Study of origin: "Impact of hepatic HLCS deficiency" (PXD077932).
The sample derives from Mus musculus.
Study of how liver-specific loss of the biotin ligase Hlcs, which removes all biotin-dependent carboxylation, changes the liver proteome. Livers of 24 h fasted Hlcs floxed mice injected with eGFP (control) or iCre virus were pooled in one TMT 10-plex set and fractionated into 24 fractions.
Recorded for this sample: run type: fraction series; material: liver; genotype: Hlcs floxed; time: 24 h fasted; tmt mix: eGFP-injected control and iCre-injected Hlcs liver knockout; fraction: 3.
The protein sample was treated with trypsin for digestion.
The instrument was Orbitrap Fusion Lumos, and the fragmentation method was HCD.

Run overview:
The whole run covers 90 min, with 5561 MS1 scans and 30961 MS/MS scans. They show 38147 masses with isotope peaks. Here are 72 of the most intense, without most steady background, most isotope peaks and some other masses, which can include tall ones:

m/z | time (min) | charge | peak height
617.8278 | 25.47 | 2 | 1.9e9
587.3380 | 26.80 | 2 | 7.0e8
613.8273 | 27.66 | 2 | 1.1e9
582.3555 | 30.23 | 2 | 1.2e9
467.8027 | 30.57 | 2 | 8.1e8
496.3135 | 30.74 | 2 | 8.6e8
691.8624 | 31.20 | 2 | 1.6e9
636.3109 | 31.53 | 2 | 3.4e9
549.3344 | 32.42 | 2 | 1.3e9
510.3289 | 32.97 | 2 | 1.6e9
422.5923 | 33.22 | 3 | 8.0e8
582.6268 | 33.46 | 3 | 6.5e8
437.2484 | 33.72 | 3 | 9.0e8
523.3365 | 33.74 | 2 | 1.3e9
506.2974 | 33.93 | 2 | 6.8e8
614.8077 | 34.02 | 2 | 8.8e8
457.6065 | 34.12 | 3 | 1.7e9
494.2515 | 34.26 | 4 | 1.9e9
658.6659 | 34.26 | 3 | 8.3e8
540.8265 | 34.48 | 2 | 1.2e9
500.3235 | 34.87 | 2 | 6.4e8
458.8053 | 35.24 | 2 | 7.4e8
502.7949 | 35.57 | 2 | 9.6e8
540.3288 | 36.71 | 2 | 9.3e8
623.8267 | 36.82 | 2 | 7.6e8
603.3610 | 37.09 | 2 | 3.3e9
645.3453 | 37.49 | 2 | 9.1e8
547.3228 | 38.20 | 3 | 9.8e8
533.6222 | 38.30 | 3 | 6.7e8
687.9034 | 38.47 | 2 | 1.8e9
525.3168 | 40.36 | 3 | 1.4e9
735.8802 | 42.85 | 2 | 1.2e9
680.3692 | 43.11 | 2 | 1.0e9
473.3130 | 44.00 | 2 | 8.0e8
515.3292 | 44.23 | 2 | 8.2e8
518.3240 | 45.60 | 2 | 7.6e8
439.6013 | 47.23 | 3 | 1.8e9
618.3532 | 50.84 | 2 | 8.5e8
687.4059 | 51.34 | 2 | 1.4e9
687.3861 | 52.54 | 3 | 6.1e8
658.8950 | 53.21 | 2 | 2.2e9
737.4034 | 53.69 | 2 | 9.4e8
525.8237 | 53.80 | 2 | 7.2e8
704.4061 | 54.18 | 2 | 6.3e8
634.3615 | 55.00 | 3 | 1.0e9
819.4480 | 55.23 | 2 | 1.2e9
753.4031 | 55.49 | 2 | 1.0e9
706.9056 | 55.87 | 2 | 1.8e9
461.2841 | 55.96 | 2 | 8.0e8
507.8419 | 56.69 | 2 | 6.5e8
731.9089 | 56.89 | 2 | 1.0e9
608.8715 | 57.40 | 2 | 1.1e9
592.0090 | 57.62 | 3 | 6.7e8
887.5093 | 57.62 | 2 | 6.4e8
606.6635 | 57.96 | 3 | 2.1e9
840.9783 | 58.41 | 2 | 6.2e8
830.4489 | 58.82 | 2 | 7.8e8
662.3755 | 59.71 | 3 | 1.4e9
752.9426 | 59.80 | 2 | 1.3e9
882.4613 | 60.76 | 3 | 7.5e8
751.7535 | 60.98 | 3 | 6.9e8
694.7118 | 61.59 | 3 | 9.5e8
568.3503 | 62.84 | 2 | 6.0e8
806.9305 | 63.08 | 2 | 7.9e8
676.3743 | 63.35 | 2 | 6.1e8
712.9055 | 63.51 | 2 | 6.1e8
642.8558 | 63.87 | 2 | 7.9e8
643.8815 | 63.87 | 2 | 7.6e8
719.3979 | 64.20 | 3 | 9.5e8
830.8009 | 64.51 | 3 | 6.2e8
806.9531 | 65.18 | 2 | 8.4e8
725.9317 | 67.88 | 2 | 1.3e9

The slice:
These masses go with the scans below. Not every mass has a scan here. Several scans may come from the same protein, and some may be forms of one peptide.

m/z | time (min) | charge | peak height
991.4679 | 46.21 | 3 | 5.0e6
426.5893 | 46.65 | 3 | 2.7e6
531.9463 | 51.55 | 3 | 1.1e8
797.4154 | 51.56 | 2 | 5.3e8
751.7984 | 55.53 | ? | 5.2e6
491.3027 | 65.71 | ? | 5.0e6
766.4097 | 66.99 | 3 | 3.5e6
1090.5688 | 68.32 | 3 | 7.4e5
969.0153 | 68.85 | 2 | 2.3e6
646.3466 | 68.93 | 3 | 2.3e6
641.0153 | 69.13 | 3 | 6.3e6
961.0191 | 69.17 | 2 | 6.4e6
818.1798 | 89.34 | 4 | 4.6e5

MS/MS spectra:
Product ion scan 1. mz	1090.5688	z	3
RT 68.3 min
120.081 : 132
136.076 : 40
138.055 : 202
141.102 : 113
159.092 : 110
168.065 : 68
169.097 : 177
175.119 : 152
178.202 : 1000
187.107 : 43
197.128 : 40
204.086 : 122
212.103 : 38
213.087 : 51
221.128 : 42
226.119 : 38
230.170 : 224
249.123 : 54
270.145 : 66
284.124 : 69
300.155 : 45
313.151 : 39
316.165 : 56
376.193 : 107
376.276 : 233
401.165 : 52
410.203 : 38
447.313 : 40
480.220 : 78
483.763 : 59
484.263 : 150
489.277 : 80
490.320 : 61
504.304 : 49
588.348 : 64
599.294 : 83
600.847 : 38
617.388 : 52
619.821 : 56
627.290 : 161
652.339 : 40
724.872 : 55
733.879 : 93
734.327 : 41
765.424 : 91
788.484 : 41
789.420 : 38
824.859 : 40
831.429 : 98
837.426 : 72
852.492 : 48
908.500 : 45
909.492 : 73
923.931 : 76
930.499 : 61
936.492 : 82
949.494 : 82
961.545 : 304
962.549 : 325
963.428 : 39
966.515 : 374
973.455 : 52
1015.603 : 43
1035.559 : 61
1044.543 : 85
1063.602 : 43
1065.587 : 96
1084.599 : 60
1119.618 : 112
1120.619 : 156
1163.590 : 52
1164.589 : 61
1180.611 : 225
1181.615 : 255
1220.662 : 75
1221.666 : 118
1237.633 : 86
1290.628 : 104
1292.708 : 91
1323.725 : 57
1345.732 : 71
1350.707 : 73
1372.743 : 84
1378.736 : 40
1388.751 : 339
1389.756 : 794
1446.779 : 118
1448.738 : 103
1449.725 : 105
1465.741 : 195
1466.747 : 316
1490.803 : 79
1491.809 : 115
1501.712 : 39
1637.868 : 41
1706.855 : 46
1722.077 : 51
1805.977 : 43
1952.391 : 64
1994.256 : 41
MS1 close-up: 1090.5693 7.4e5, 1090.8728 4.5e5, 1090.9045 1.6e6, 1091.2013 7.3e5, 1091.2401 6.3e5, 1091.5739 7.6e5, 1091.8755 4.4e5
Assigned peaks: 175.119 (y1 +R); 652.339 (y6); 765.424 (y7 +L); 961.545 (y9 +PV); 1119.618 (y11 +GT); 1220.662 (y12 +T); 1388.751 (y14 +PA); 504.304 (b4); 617.388 (b5 +L); 966.515 (b8 +SFD); 483.763 (b8++); 1065.587 (b9 +V); 1180.611 (b10 +D); 1237.633 (b11 +G); 1350.707 (b12 +L); 1465.741 (b13 +D); 949.494 (b8-NH3); 1163.590 (b10-NH3); 270.145 (internal-TPA); 284.124 (internal-DPA); 316.165 (internal-PAF); 401.165 (internal-DGLD); 120.081 (immonium F); 136.076 (immonium Y); 962.549 (y9 iso1); 1120.619 (y11 iso1); 1164.589 (b10-NH3 iso1); 1181.615 (b10 iso1); 1466.747 (b13 iso1)
Sequence: RPIHLSFDVDGLDPAFTPATGTPVLGGLSYR
Chance of being right: 99%

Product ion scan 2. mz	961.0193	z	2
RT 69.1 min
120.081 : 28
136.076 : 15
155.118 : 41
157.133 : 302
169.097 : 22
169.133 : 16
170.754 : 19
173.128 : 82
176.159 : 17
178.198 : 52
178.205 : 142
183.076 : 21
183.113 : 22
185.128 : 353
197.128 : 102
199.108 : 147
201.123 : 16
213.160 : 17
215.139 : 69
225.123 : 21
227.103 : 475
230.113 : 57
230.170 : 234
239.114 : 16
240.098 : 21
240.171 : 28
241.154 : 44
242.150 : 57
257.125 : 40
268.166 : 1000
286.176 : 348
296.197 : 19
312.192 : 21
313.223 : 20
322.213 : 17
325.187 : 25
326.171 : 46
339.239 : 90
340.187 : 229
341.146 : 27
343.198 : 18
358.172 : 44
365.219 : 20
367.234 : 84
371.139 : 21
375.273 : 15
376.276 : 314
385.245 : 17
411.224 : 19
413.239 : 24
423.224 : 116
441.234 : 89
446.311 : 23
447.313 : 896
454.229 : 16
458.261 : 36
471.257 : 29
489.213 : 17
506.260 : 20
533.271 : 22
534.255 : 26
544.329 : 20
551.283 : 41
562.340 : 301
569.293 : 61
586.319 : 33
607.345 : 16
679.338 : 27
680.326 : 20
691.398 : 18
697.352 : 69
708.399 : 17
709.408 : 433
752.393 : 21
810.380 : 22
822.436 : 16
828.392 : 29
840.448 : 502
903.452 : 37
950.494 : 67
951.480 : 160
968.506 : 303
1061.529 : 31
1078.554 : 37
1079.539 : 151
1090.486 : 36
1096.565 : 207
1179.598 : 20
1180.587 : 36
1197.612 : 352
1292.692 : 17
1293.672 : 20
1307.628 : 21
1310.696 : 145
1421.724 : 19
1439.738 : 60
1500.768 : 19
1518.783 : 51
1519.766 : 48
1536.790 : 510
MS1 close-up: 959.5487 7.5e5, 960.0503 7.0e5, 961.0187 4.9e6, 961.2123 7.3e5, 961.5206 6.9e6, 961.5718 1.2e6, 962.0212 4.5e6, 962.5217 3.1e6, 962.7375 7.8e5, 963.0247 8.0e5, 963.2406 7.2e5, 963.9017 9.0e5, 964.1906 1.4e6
Assigned peaks: 376.276 (y1 +K[+229.1629]); 447.313 (y2 +A); 562.340 (y3 +D); 709.408 (y4 +F); 840.448 (y5 +M); 968.506 (y6 +Q); 1096.565 (y7 +Q); 1197.612 (y8 +T); 1310.696 (y9 +L); 1439.738 (y10 +E); 1536.790 (y11 +P); 185.128 (b2 +AL); 286.176 (b3 +T); 385.245 (b4 +V); 544.329 (y3-H2O); 691.398 (y4-H2O); 822.436 (y5-H2O); 950.494 (y6-H2O); 951.480 (y6-NH3); 1078.554 (y7-H2O); 1079.539 (y7-NH3); 1179.598 (y8-H2O); 1180.587 (y8-NH3); 1292.692 (y9-H2O); 1293.672 (y9-NH3); 1421.724 (y10-H2O); 1518.783 (y11-H2O); 1519.766 (y11-NH3); 268.166 (b3-H2O); 367.234 (b4-H2O); 157.133 (a2); 169.133 (internal-VP-CO); 173.128 (internal-TV-CO); 183.113 (internal-TV-H2O); 197.128 (internal-VP); 199.108 (internal-PE-CO); 201.123 (internal-TV); 215.139 (internal-LT); 227.103 (internal-PE); 230.113 (internal-TQ); 257.125 (internal-QQ); 325.187 (internal-LTQ-H2O); 326.171 (internal-VPE); 340.187 (internal-PEL); 343.198 (internal-LTQ); 358.172 (internal-TQQ); 441.234 (internal-PELT); 471.257 (internal-LTQQ); 489.213 (internal-TQQM); 569.293 (internal-PELTQ); 697.352 (internal-PELTQQ); 120.081 (immonium F); 230.170 (tag ion)
Sequence: ALTVPELTQQMFDAK[+229.1629]
Chance of being right: 99%

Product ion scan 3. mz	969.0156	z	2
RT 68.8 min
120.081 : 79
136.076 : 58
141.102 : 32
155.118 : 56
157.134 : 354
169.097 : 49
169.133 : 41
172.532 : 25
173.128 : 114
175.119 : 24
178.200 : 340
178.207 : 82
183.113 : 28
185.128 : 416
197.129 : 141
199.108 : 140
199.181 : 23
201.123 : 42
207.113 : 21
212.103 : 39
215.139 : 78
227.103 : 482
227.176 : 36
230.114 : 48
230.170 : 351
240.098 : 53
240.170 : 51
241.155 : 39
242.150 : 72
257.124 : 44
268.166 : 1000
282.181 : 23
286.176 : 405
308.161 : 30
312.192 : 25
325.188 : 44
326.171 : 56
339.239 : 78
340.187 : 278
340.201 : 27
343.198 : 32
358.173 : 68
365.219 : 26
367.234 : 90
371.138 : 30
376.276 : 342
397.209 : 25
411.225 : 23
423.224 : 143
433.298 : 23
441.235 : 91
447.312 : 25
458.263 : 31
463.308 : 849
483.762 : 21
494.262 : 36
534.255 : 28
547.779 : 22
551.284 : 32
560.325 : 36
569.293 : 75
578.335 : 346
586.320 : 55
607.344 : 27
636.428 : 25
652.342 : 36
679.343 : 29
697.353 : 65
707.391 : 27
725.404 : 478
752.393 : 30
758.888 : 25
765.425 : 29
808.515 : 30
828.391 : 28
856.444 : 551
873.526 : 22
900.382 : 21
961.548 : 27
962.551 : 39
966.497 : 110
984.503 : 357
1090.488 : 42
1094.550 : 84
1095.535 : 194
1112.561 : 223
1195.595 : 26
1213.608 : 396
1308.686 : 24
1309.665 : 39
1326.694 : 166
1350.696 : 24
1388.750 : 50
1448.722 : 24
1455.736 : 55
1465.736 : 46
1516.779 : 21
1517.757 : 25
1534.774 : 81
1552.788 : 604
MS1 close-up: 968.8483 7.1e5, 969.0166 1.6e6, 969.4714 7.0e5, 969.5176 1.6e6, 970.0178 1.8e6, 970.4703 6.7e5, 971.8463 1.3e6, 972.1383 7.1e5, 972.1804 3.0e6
Relative to scan 2, the neutral mass is about 15.99 Da heavier. Shared peaks include that scan's b2, b3, y1 and y2. Shifted by that mass: that scan's y5 to 856.444, y6 to 984.503, y7 to 1112.561, y8 to 1213.608, y9 to 1326.694.
Assigned peaks: 376.276 (y1 +K[+229.1629]); 447.312 (y2 +A); 856.444 (y5 +M[+15.9949]FD); 984.503 (y6 +Q); 1112.561 (y7 +Q); 1213.608 (y8 +T); 1326.694 (y9 +L); 1455.736 (y10 +E); 1552.788 (y11 +P); 185.128 (b2 +AL); 286.176 (b3 +T); 966.497 (y6-H2O); 1094.550 (y7-H2O); 1095.535 (y7-NH3); 547.779 (y7-H2O++); 1195.595 (y8-H2O); 1308.686 (y9-H2O); 1309.665 (y9-NH3); 1534.774 (y11-H2O); 268.166 (b3-H2O); 367.234 (b4-H2O); 157.134 (a2); 169.133 (internal-VP-CO); 173.128 (internal-TV-CO); 183.113 (internal-TV-H2O); 197.129 (internal-VP); 199.108 (internal-PE-CO); 201.123 (internal-TV); 212.103 (internal-TQ-H2O); 215.139 (internal-LT); 227.103 (internal-PE); 230.114 (internal-TQ); 257.124 (internal-QQ); 308.161 (internal-VPE-H2O); 325.188 (internal-LTQ-H2O); 326.171 (internal-VPE); 340.187 (internal-PEL); 343.198 (internal-LTQ); 358.173 (internal-TQQ); 441.235 (internal-PELT); 569.293 (internal-PELTQ); 697.353 (internal-PELTQQ); 120.081 (immonium F); 230.170 (tag ion)
Sequence: ALTVPELTQQM[+15.9949]FDAK[+229.1629]
Chance of being right: 99%

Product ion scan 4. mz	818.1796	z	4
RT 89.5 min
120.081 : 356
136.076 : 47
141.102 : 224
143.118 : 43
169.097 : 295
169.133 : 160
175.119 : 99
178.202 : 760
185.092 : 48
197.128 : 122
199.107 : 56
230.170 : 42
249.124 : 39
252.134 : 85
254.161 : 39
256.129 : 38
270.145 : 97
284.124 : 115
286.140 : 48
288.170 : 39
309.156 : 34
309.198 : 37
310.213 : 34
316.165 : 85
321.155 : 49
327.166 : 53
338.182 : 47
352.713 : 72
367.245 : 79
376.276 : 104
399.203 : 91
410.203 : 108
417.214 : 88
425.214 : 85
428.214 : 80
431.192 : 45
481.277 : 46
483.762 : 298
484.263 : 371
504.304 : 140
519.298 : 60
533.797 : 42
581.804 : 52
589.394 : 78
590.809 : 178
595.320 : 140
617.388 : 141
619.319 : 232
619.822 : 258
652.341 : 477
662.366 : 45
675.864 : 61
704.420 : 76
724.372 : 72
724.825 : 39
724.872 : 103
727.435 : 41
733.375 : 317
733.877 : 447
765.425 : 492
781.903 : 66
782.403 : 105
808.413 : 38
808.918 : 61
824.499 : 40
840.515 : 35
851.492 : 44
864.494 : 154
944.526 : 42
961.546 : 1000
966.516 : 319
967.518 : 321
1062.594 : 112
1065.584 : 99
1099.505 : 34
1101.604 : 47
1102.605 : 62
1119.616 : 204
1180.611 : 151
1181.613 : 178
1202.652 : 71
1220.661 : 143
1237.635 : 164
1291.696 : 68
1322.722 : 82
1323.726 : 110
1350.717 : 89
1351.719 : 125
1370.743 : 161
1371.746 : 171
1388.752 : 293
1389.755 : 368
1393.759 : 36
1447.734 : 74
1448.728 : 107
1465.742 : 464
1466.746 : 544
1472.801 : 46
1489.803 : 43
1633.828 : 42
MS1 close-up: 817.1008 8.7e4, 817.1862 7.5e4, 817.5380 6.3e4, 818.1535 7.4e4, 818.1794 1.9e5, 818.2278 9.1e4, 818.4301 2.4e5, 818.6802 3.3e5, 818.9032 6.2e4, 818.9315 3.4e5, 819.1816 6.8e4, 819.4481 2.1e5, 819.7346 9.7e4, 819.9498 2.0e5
Same neutral mass as scan 1, in a different charge state, but 21 min later. Recurring here: scan 1's b13, y1, y6, y7, y9, y11, y12 and y14.
Assigned peaks: 175.119 (y1 +R); 338.182 (y2 +Y); 425.214 (y3 +S); 595.320 (y5 +GL); 652.341 (y6 +G); 765.425 (y7 +L); 864.494 (y8 +V); 961.546 (y9 +P); 481.277 (y9++); 1062.594 (y10 +T); 1119.616 (y11 +G); 1220.661 (y12 +T); 1291.696 (y13 +A); 1388.752 (y14 +P); 1489.803 (y15 +T); 254.161 (b2 +RP); 367.245 (b3 +I); 504.304 (b4 +H); 617.388 (b5 +L); 309.198 (b5++); 704.420 (b6 +S); 352.713 (b6++); 851.492 (b7 +F); 966.516 (b8 +D); 483.762 (b8++); 1065.584 (b9 +V); 1180.611 (b10 +D); 590.809 (b10++); 1237.635 (b11 +G); 619.319 (b11++); 1350.717 (b12 +L); 675.864 (b12++); 1465.742 (b13 +D); 733.375 (b13++); 781.903 (b14++ +P); 1633.828 (b15 +A); 321.155 (y2-NH3); 944.526 (y9-NH3); 1101.604 (y11-H2O); 1202.652 (y12-H2O); 1370.743 (y14-H2O); 581.804 (b10-H2O++); 1447.734 (b13-H2O); 1448.728 (b13-NH3); 724.372 (b13-H2O++); 808.413 (b15-H2O++); 589.394 (a5); 1322.722 (a12); 141.102 (internal-PA-CO); 169.097 (internal-PA); 169.133 (internal-PV-CO); 197.128 (internal-PV); 199.107 (internal-TP); 249.124 (internal-FT); 252.134 (internal-TPA-H2O); 256.129 (internal-GTP); 270.145 (internal-TPA); 284.124 (internal-DPA); 286.140 (internal-DGL); 310.213 (internal-PVL); 316.165 (internal-PAF); 327.166 (internal-PATG); 417.214 (internal-PAFT); 428.214 (internal-PATGT); 431.192 (internal-DPAF); 120.081 (immonium F); 136.076 (immonium Y); 619.822 (b11++ iso1); 724.872 (b13-H2O++ iso1); 733.877 (b13++ iso1); 782.403 (b14++ iso1); 808.918 (b15-H2O++ iso1); 967.518 (b8 iso1); 1102.605 (y11-H2O iso1); 1181.613 (b10 iso1); 1323.726 (a12 iso1); 1351.719 (b12 iso1); 1371.746 (y14-H2O iso1); 1389.755 (y14 iso1); 1466.746 (b13 iso1)
Sequence: RPIHLSFDVDGLDPAFTPATGTPVLGGLSYR
Chance of being right: 99%

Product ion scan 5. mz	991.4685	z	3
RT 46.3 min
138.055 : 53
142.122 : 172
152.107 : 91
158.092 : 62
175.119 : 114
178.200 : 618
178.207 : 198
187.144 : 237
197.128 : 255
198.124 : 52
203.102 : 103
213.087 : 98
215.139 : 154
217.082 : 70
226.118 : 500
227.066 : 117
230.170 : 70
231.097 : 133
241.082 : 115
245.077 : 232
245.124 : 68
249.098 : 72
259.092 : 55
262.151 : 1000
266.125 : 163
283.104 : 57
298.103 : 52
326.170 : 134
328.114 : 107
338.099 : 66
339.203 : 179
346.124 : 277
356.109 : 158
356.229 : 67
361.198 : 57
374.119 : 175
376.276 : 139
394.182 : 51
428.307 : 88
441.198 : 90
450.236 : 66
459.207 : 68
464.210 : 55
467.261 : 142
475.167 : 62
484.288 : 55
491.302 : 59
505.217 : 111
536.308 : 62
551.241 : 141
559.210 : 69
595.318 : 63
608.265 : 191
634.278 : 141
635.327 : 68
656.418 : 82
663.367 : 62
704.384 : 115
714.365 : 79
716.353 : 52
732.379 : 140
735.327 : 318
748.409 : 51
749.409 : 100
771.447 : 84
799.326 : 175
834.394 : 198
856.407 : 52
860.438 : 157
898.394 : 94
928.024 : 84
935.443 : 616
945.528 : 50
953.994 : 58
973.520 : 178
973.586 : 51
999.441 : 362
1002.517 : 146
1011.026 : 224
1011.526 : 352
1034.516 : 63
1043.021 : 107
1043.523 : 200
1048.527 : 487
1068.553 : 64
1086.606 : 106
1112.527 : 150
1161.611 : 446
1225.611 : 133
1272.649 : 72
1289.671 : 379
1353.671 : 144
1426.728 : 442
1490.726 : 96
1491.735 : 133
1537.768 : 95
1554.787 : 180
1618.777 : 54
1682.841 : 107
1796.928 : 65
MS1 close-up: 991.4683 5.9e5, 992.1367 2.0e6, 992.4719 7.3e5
Assigned peaks: none made
Sequence: not identified

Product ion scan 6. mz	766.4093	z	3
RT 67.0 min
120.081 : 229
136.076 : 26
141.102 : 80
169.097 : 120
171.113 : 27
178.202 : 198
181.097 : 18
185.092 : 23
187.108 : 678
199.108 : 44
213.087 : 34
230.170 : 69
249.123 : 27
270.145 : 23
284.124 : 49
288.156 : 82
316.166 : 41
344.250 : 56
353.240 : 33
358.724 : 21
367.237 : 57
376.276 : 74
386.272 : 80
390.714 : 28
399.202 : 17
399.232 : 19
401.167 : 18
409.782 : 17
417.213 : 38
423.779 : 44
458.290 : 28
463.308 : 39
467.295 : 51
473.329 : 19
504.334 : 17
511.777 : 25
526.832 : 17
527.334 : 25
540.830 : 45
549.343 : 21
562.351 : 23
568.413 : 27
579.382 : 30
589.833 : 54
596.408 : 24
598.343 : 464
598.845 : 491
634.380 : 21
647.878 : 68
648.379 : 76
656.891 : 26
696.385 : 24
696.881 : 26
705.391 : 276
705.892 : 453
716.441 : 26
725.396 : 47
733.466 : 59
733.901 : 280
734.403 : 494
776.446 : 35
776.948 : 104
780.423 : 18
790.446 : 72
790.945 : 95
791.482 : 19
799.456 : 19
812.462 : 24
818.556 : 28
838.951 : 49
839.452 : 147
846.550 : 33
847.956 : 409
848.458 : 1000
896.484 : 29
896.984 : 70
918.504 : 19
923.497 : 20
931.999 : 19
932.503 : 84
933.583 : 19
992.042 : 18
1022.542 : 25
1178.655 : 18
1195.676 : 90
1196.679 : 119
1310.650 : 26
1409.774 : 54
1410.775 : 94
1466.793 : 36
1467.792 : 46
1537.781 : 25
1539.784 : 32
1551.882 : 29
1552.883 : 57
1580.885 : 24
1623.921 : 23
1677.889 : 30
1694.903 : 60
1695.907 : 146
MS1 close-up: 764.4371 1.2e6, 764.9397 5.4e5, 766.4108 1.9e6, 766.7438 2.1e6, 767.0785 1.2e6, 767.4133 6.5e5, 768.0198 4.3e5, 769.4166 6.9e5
Assigned peaks: 187.108 (y2 +PA); 288.156 (y3 +T); 386.272 (b1 +[+229.1629]-R); 596.408 (b3 +PI); 733.466 (b4 +H); 367.237 (b4++); 846.550 (b5 +L); 423.779 (b5++); 933.583 (b6 +S); 467.295 (b6++); 540.830 (b7++ +F); 1195.676 (b8 +D); 598.343 (b8++); 647.878 (b9++ +V); 1409.774 (b10 +D); 705.391 (b10++); 1466.793 (b11 +G); 733.901 (b11++); 790.446 (b12++ +L); 1694.903 (b13 +D); 847.956 (b13++); 896.484 (b14++ +P); 931.999 (b15++ +A); 169.097 (y2-H2O); 270.145 (y3-H2O); 417.213 (y4-H2O); 579.382 (b3-NH3); 716.441 (b4-NH3); 358.724 (b4-NH3++); 458.290 (b6-H2O++); 1178.655 (b8-NH3); 589.833 (b8-NH3++); 696.385 (b10-H2O++); 696.881 (b10-NH3++); 1677.889 (b13-NH3); 838.951 (b13-H2O++); 923.497 (b15-NH3++); 568.413 (a3); 818.556 (a5); 171.113 (internal-GL); 181.097 (internal-TP-H2O); 185.092 (internal-DP-CO); 199.108 (internal-TP); 213.087 (internal-DP); 249.123 (internal-FT); 284.124 (internal-DPA); 316.166 (internal-PAF); 401.167 (internal-DGLD); 120.081 (immonium F); 230.170 (tag ion); 598.845 (b8++ iso1); 648.379 (b9++ iso1); 705.892 (b10++ iso1); 734.403 (b11++ iso1); 790.945 (b12++ iso1); 1196.679 (b8 iso1); 1467.792 (b11 iso1)
Sequence: [+229.1629]-RPIHLSFDVDGLDPAFTPA
Chance of being right: 99%

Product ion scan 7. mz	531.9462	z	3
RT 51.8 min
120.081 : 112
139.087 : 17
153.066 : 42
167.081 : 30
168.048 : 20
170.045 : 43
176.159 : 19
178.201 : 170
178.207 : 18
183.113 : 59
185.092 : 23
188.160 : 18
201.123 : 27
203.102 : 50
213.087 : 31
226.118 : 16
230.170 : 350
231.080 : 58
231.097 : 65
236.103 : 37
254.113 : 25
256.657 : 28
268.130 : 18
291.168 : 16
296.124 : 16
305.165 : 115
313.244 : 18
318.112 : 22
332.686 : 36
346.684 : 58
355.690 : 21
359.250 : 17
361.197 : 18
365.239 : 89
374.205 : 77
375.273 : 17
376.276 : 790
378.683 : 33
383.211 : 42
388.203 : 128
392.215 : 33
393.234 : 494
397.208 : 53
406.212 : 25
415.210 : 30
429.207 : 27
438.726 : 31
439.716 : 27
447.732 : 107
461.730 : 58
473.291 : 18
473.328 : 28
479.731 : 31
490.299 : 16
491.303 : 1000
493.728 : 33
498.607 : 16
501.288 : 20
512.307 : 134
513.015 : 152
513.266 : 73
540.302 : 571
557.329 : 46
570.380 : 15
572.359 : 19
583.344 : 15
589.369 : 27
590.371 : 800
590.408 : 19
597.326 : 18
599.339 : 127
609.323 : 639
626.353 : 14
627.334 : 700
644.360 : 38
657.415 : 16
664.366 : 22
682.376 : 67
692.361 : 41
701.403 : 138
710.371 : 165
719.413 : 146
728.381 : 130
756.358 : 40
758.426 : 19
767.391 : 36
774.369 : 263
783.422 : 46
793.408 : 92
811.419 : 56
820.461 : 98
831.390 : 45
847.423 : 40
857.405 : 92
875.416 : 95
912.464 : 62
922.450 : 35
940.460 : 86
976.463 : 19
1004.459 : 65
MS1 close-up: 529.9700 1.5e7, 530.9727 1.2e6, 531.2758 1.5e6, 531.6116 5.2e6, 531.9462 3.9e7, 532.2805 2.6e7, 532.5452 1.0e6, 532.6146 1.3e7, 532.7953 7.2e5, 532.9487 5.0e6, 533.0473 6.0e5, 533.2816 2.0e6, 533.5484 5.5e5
Assigned peaks: 376.276 (y1 +K[+229.1629]); 491.303 (y2 +D); 590.371 (y3 +V); 719.413 (y4 +E); 820.461 (y5 +T); 393.234 (b1 +[+229.1629]-Y); 540.302 (b2 +F); 627.334 (b3 +S); 774.369 (b4 +M[+15.9949]); 875.416 (b5 +T); 1004.459 (b6 +E); 359.250 (y1-NH3); 473.291 (y2-H2O); 572.359 (y3-H2O); 701.403 (y4-H2O); 609.323 (b3-H2O); 710.371 (b4-CH4SO); 756.358 (b4-H2O); 811.419 (b5-CH4SO); 857.405 (b5-H2O); 940.460 (b6-CH4SO); 365.239 (a1); 512.307 (a2); 599.339 (a3); 847.423 (a5); 976.463 (a6); 203.102 (internal-TE-CO); 213.087 (internal-TE-H2O); 231.097 (internal-TE); 120.081 (immonium F); 230.170 (tag ion)
Sequence: [+229.1629]-YFSM[+15.9949]TEVDK[+229.1629]
Chance of being right: 99%

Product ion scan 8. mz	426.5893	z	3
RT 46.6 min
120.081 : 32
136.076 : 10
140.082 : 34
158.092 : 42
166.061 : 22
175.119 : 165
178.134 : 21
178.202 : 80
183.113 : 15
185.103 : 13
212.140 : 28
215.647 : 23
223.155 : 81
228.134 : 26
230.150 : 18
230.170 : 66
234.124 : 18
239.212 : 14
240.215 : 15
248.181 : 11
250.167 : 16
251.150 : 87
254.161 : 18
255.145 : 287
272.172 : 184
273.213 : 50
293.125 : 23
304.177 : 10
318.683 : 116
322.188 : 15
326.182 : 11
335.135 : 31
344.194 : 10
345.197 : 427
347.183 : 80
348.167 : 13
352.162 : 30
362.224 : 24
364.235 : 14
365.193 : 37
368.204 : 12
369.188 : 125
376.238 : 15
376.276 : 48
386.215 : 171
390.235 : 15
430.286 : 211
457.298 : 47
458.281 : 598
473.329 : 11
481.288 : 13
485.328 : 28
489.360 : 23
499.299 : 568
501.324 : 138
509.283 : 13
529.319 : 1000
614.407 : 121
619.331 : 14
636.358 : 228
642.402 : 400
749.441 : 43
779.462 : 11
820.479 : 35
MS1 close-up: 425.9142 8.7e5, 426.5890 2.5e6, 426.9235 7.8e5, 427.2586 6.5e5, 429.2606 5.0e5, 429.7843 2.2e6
Assigned peaks: 175.119 (y1 +R); 272.172 (y2 +P); 386.215 (y3 +N); 499.299 (y4 +L); 636.358 (y5 +H); 318.683 (y5++); 749.441 (y6 +L); 820.479 (y7 +A); 345.197 (b1 +[+229.1629]-D); 458.281 (b2 +I); 529.319 (b3 +A); 642.402 (b4 +L); 779.462 (b5 +H); 390.235 (b5++); 158.092 (y1-NH3); 254.161 (y2-H2O); 255.145 (y2-NH3); 368.204 (y3-H2O); 369.188 (y3-NH3); 481.288 (y4-H2O); 619.331 (y5-NH3); 430.286 (a2); 501.324 (a3); 614.407 (a4); 223.155 (internal-LH-CO); 228.134 (internal-LN); 251.150 (internal-LH); 322.188 (internal-ALH); 364.235 (internal-LHL); 365.193 (internal-HLN); 230.170 (tag ion)
Sequence: [+229.1629]-DIALHLNPR
Chance of being right: 50%
Runners-up: [+229.1629]-DIALHINPR (confidence 50%)
These differ only by I and L, which have the same mass.

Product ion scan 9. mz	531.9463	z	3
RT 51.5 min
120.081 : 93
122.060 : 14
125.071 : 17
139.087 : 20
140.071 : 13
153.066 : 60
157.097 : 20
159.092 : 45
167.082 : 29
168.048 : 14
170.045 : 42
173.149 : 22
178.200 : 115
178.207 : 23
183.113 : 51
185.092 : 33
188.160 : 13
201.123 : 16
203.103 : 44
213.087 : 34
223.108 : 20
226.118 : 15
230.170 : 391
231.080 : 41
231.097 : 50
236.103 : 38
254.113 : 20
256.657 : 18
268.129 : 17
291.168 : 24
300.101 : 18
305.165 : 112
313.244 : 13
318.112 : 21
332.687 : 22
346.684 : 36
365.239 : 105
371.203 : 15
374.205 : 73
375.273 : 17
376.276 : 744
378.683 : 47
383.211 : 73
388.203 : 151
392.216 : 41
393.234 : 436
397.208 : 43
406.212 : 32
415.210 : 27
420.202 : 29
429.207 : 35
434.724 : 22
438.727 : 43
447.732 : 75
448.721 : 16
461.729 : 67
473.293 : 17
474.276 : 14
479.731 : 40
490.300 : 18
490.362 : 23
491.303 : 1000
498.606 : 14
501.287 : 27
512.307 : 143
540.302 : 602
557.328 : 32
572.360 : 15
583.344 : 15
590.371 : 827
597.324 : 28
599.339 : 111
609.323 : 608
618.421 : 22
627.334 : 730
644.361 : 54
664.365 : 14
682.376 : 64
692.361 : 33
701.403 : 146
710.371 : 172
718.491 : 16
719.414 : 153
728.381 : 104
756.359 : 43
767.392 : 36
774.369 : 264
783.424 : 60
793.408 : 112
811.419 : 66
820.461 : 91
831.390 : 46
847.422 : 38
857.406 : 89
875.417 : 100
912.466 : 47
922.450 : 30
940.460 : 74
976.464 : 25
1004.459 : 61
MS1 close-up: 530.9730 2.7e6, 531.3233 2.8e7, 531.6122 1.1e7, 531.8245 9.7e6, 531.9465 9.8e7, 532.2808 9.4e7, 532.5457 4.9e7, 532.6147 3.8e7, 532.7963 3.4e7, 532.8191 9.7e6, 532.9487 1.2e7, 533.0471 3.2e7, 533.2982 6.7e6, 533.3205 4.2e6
Same precursor as scan 7 and at about the same time. Recurring here: that scan's b4, b5, b6, y1, y2, y3, y4 and y5.
Assigned peaks: 376.276 (y1 +K[+229.1629]); 491.303 (y2 +D); 590.371 (y3 +V); 719.414 (y4 +E); 820.461 (y5 +T); 393.234 (b1 +[+229.1629]-Y); 540.302 (b2 +F); 627.334 (b3 +S); 774.369 (b4 +M[+15.9949]); 875.417 (b5 +T); 1004.459 (b6 +E); 473.293 (y2-H2O); 474.276 (y2-NH3); 572.360 (y3-H2O); 701.403 (y4-H2O); 609.323 (b3-H2O); 710.371 (b4-CH4SO); 756.359 (b4-H2O); 811.419 (b5-CH4SO); 857.406 (b5-H2O); 940.460 (b6-CH4SO); 365.239 (a1); 512.307 (a2); 599.339 (a3); 847.422 (a5); 976.464 (a6); 203.103 (internal-TE-CO); 213.087 (internal-TE-H2O); 231.097 (internal-TE); 120.081 (immonium F); 230.170 (tag ion)
Sequence: [+229.1629]-YFSM[+15.9949]TEVDK[+229.1629]
Chance of being right: 99%

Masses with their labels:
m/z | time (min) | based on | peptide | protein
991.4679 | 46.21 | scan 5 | unassigned | -
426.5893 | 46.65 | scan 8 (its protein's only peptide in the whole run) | [+229.1629]-DIALHLNPR (I or L uncertain) | Lgals4 (or a close relative) (rests on one peptide)
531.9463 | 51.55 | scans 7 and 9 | [+229.1629]-YFSM[+15.9949]TEVDK[+229.1629] | Arg1
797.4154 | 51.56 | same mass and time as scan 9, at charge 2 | [+229.1629]-YFSM[+15.9949]TEVDK[+229.1629] | Arg1
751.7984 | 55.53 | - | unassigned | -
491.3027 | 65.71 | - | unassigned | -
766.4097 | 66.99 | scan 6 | [+229.1629]-RPIHLSFDVDGLDPAFTPA | Arg1
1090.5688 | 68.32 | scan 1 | RPIHLSFDVDGLDPAFTPATGTPVLGGLSYR | Arg1
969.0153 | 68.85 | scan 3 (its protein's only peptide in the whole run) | ALTVPELTQQM[+15.9949]FDAK[+229.1629] | Tubb4a (or a close relative) (rests on one peptide)
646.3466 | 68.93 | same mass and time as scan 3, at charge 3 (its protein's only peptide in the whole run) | ALTVPELTQQM[+15.9949]FDAK[+229.1629] | Tubb4a (or a close relative) (rests on one peptide)
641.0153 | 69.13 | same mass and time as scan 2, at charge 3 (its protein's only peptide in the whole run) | ALTVPELTQQMFDAK[+229.1629] | Tubb4a (or a close relative) (rests on one peptide)
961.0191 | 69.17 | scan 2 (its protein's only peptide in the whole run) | ALTVPELTQQMFDAK[+229.1629] | Tubb4a (or a close relative) (rests on one peptide)
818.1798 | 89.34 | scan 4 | RPIHLSFDVDGLDPAFTPATGTPVLGGLSYR | Arg1

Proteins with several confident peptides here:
- Scans 1, 4, 6, 7 and 9: 3 peptides of Arginase-1 (Arg1, Q61176). These scans cover residues 197-205 and 225-255 of its 323 residues.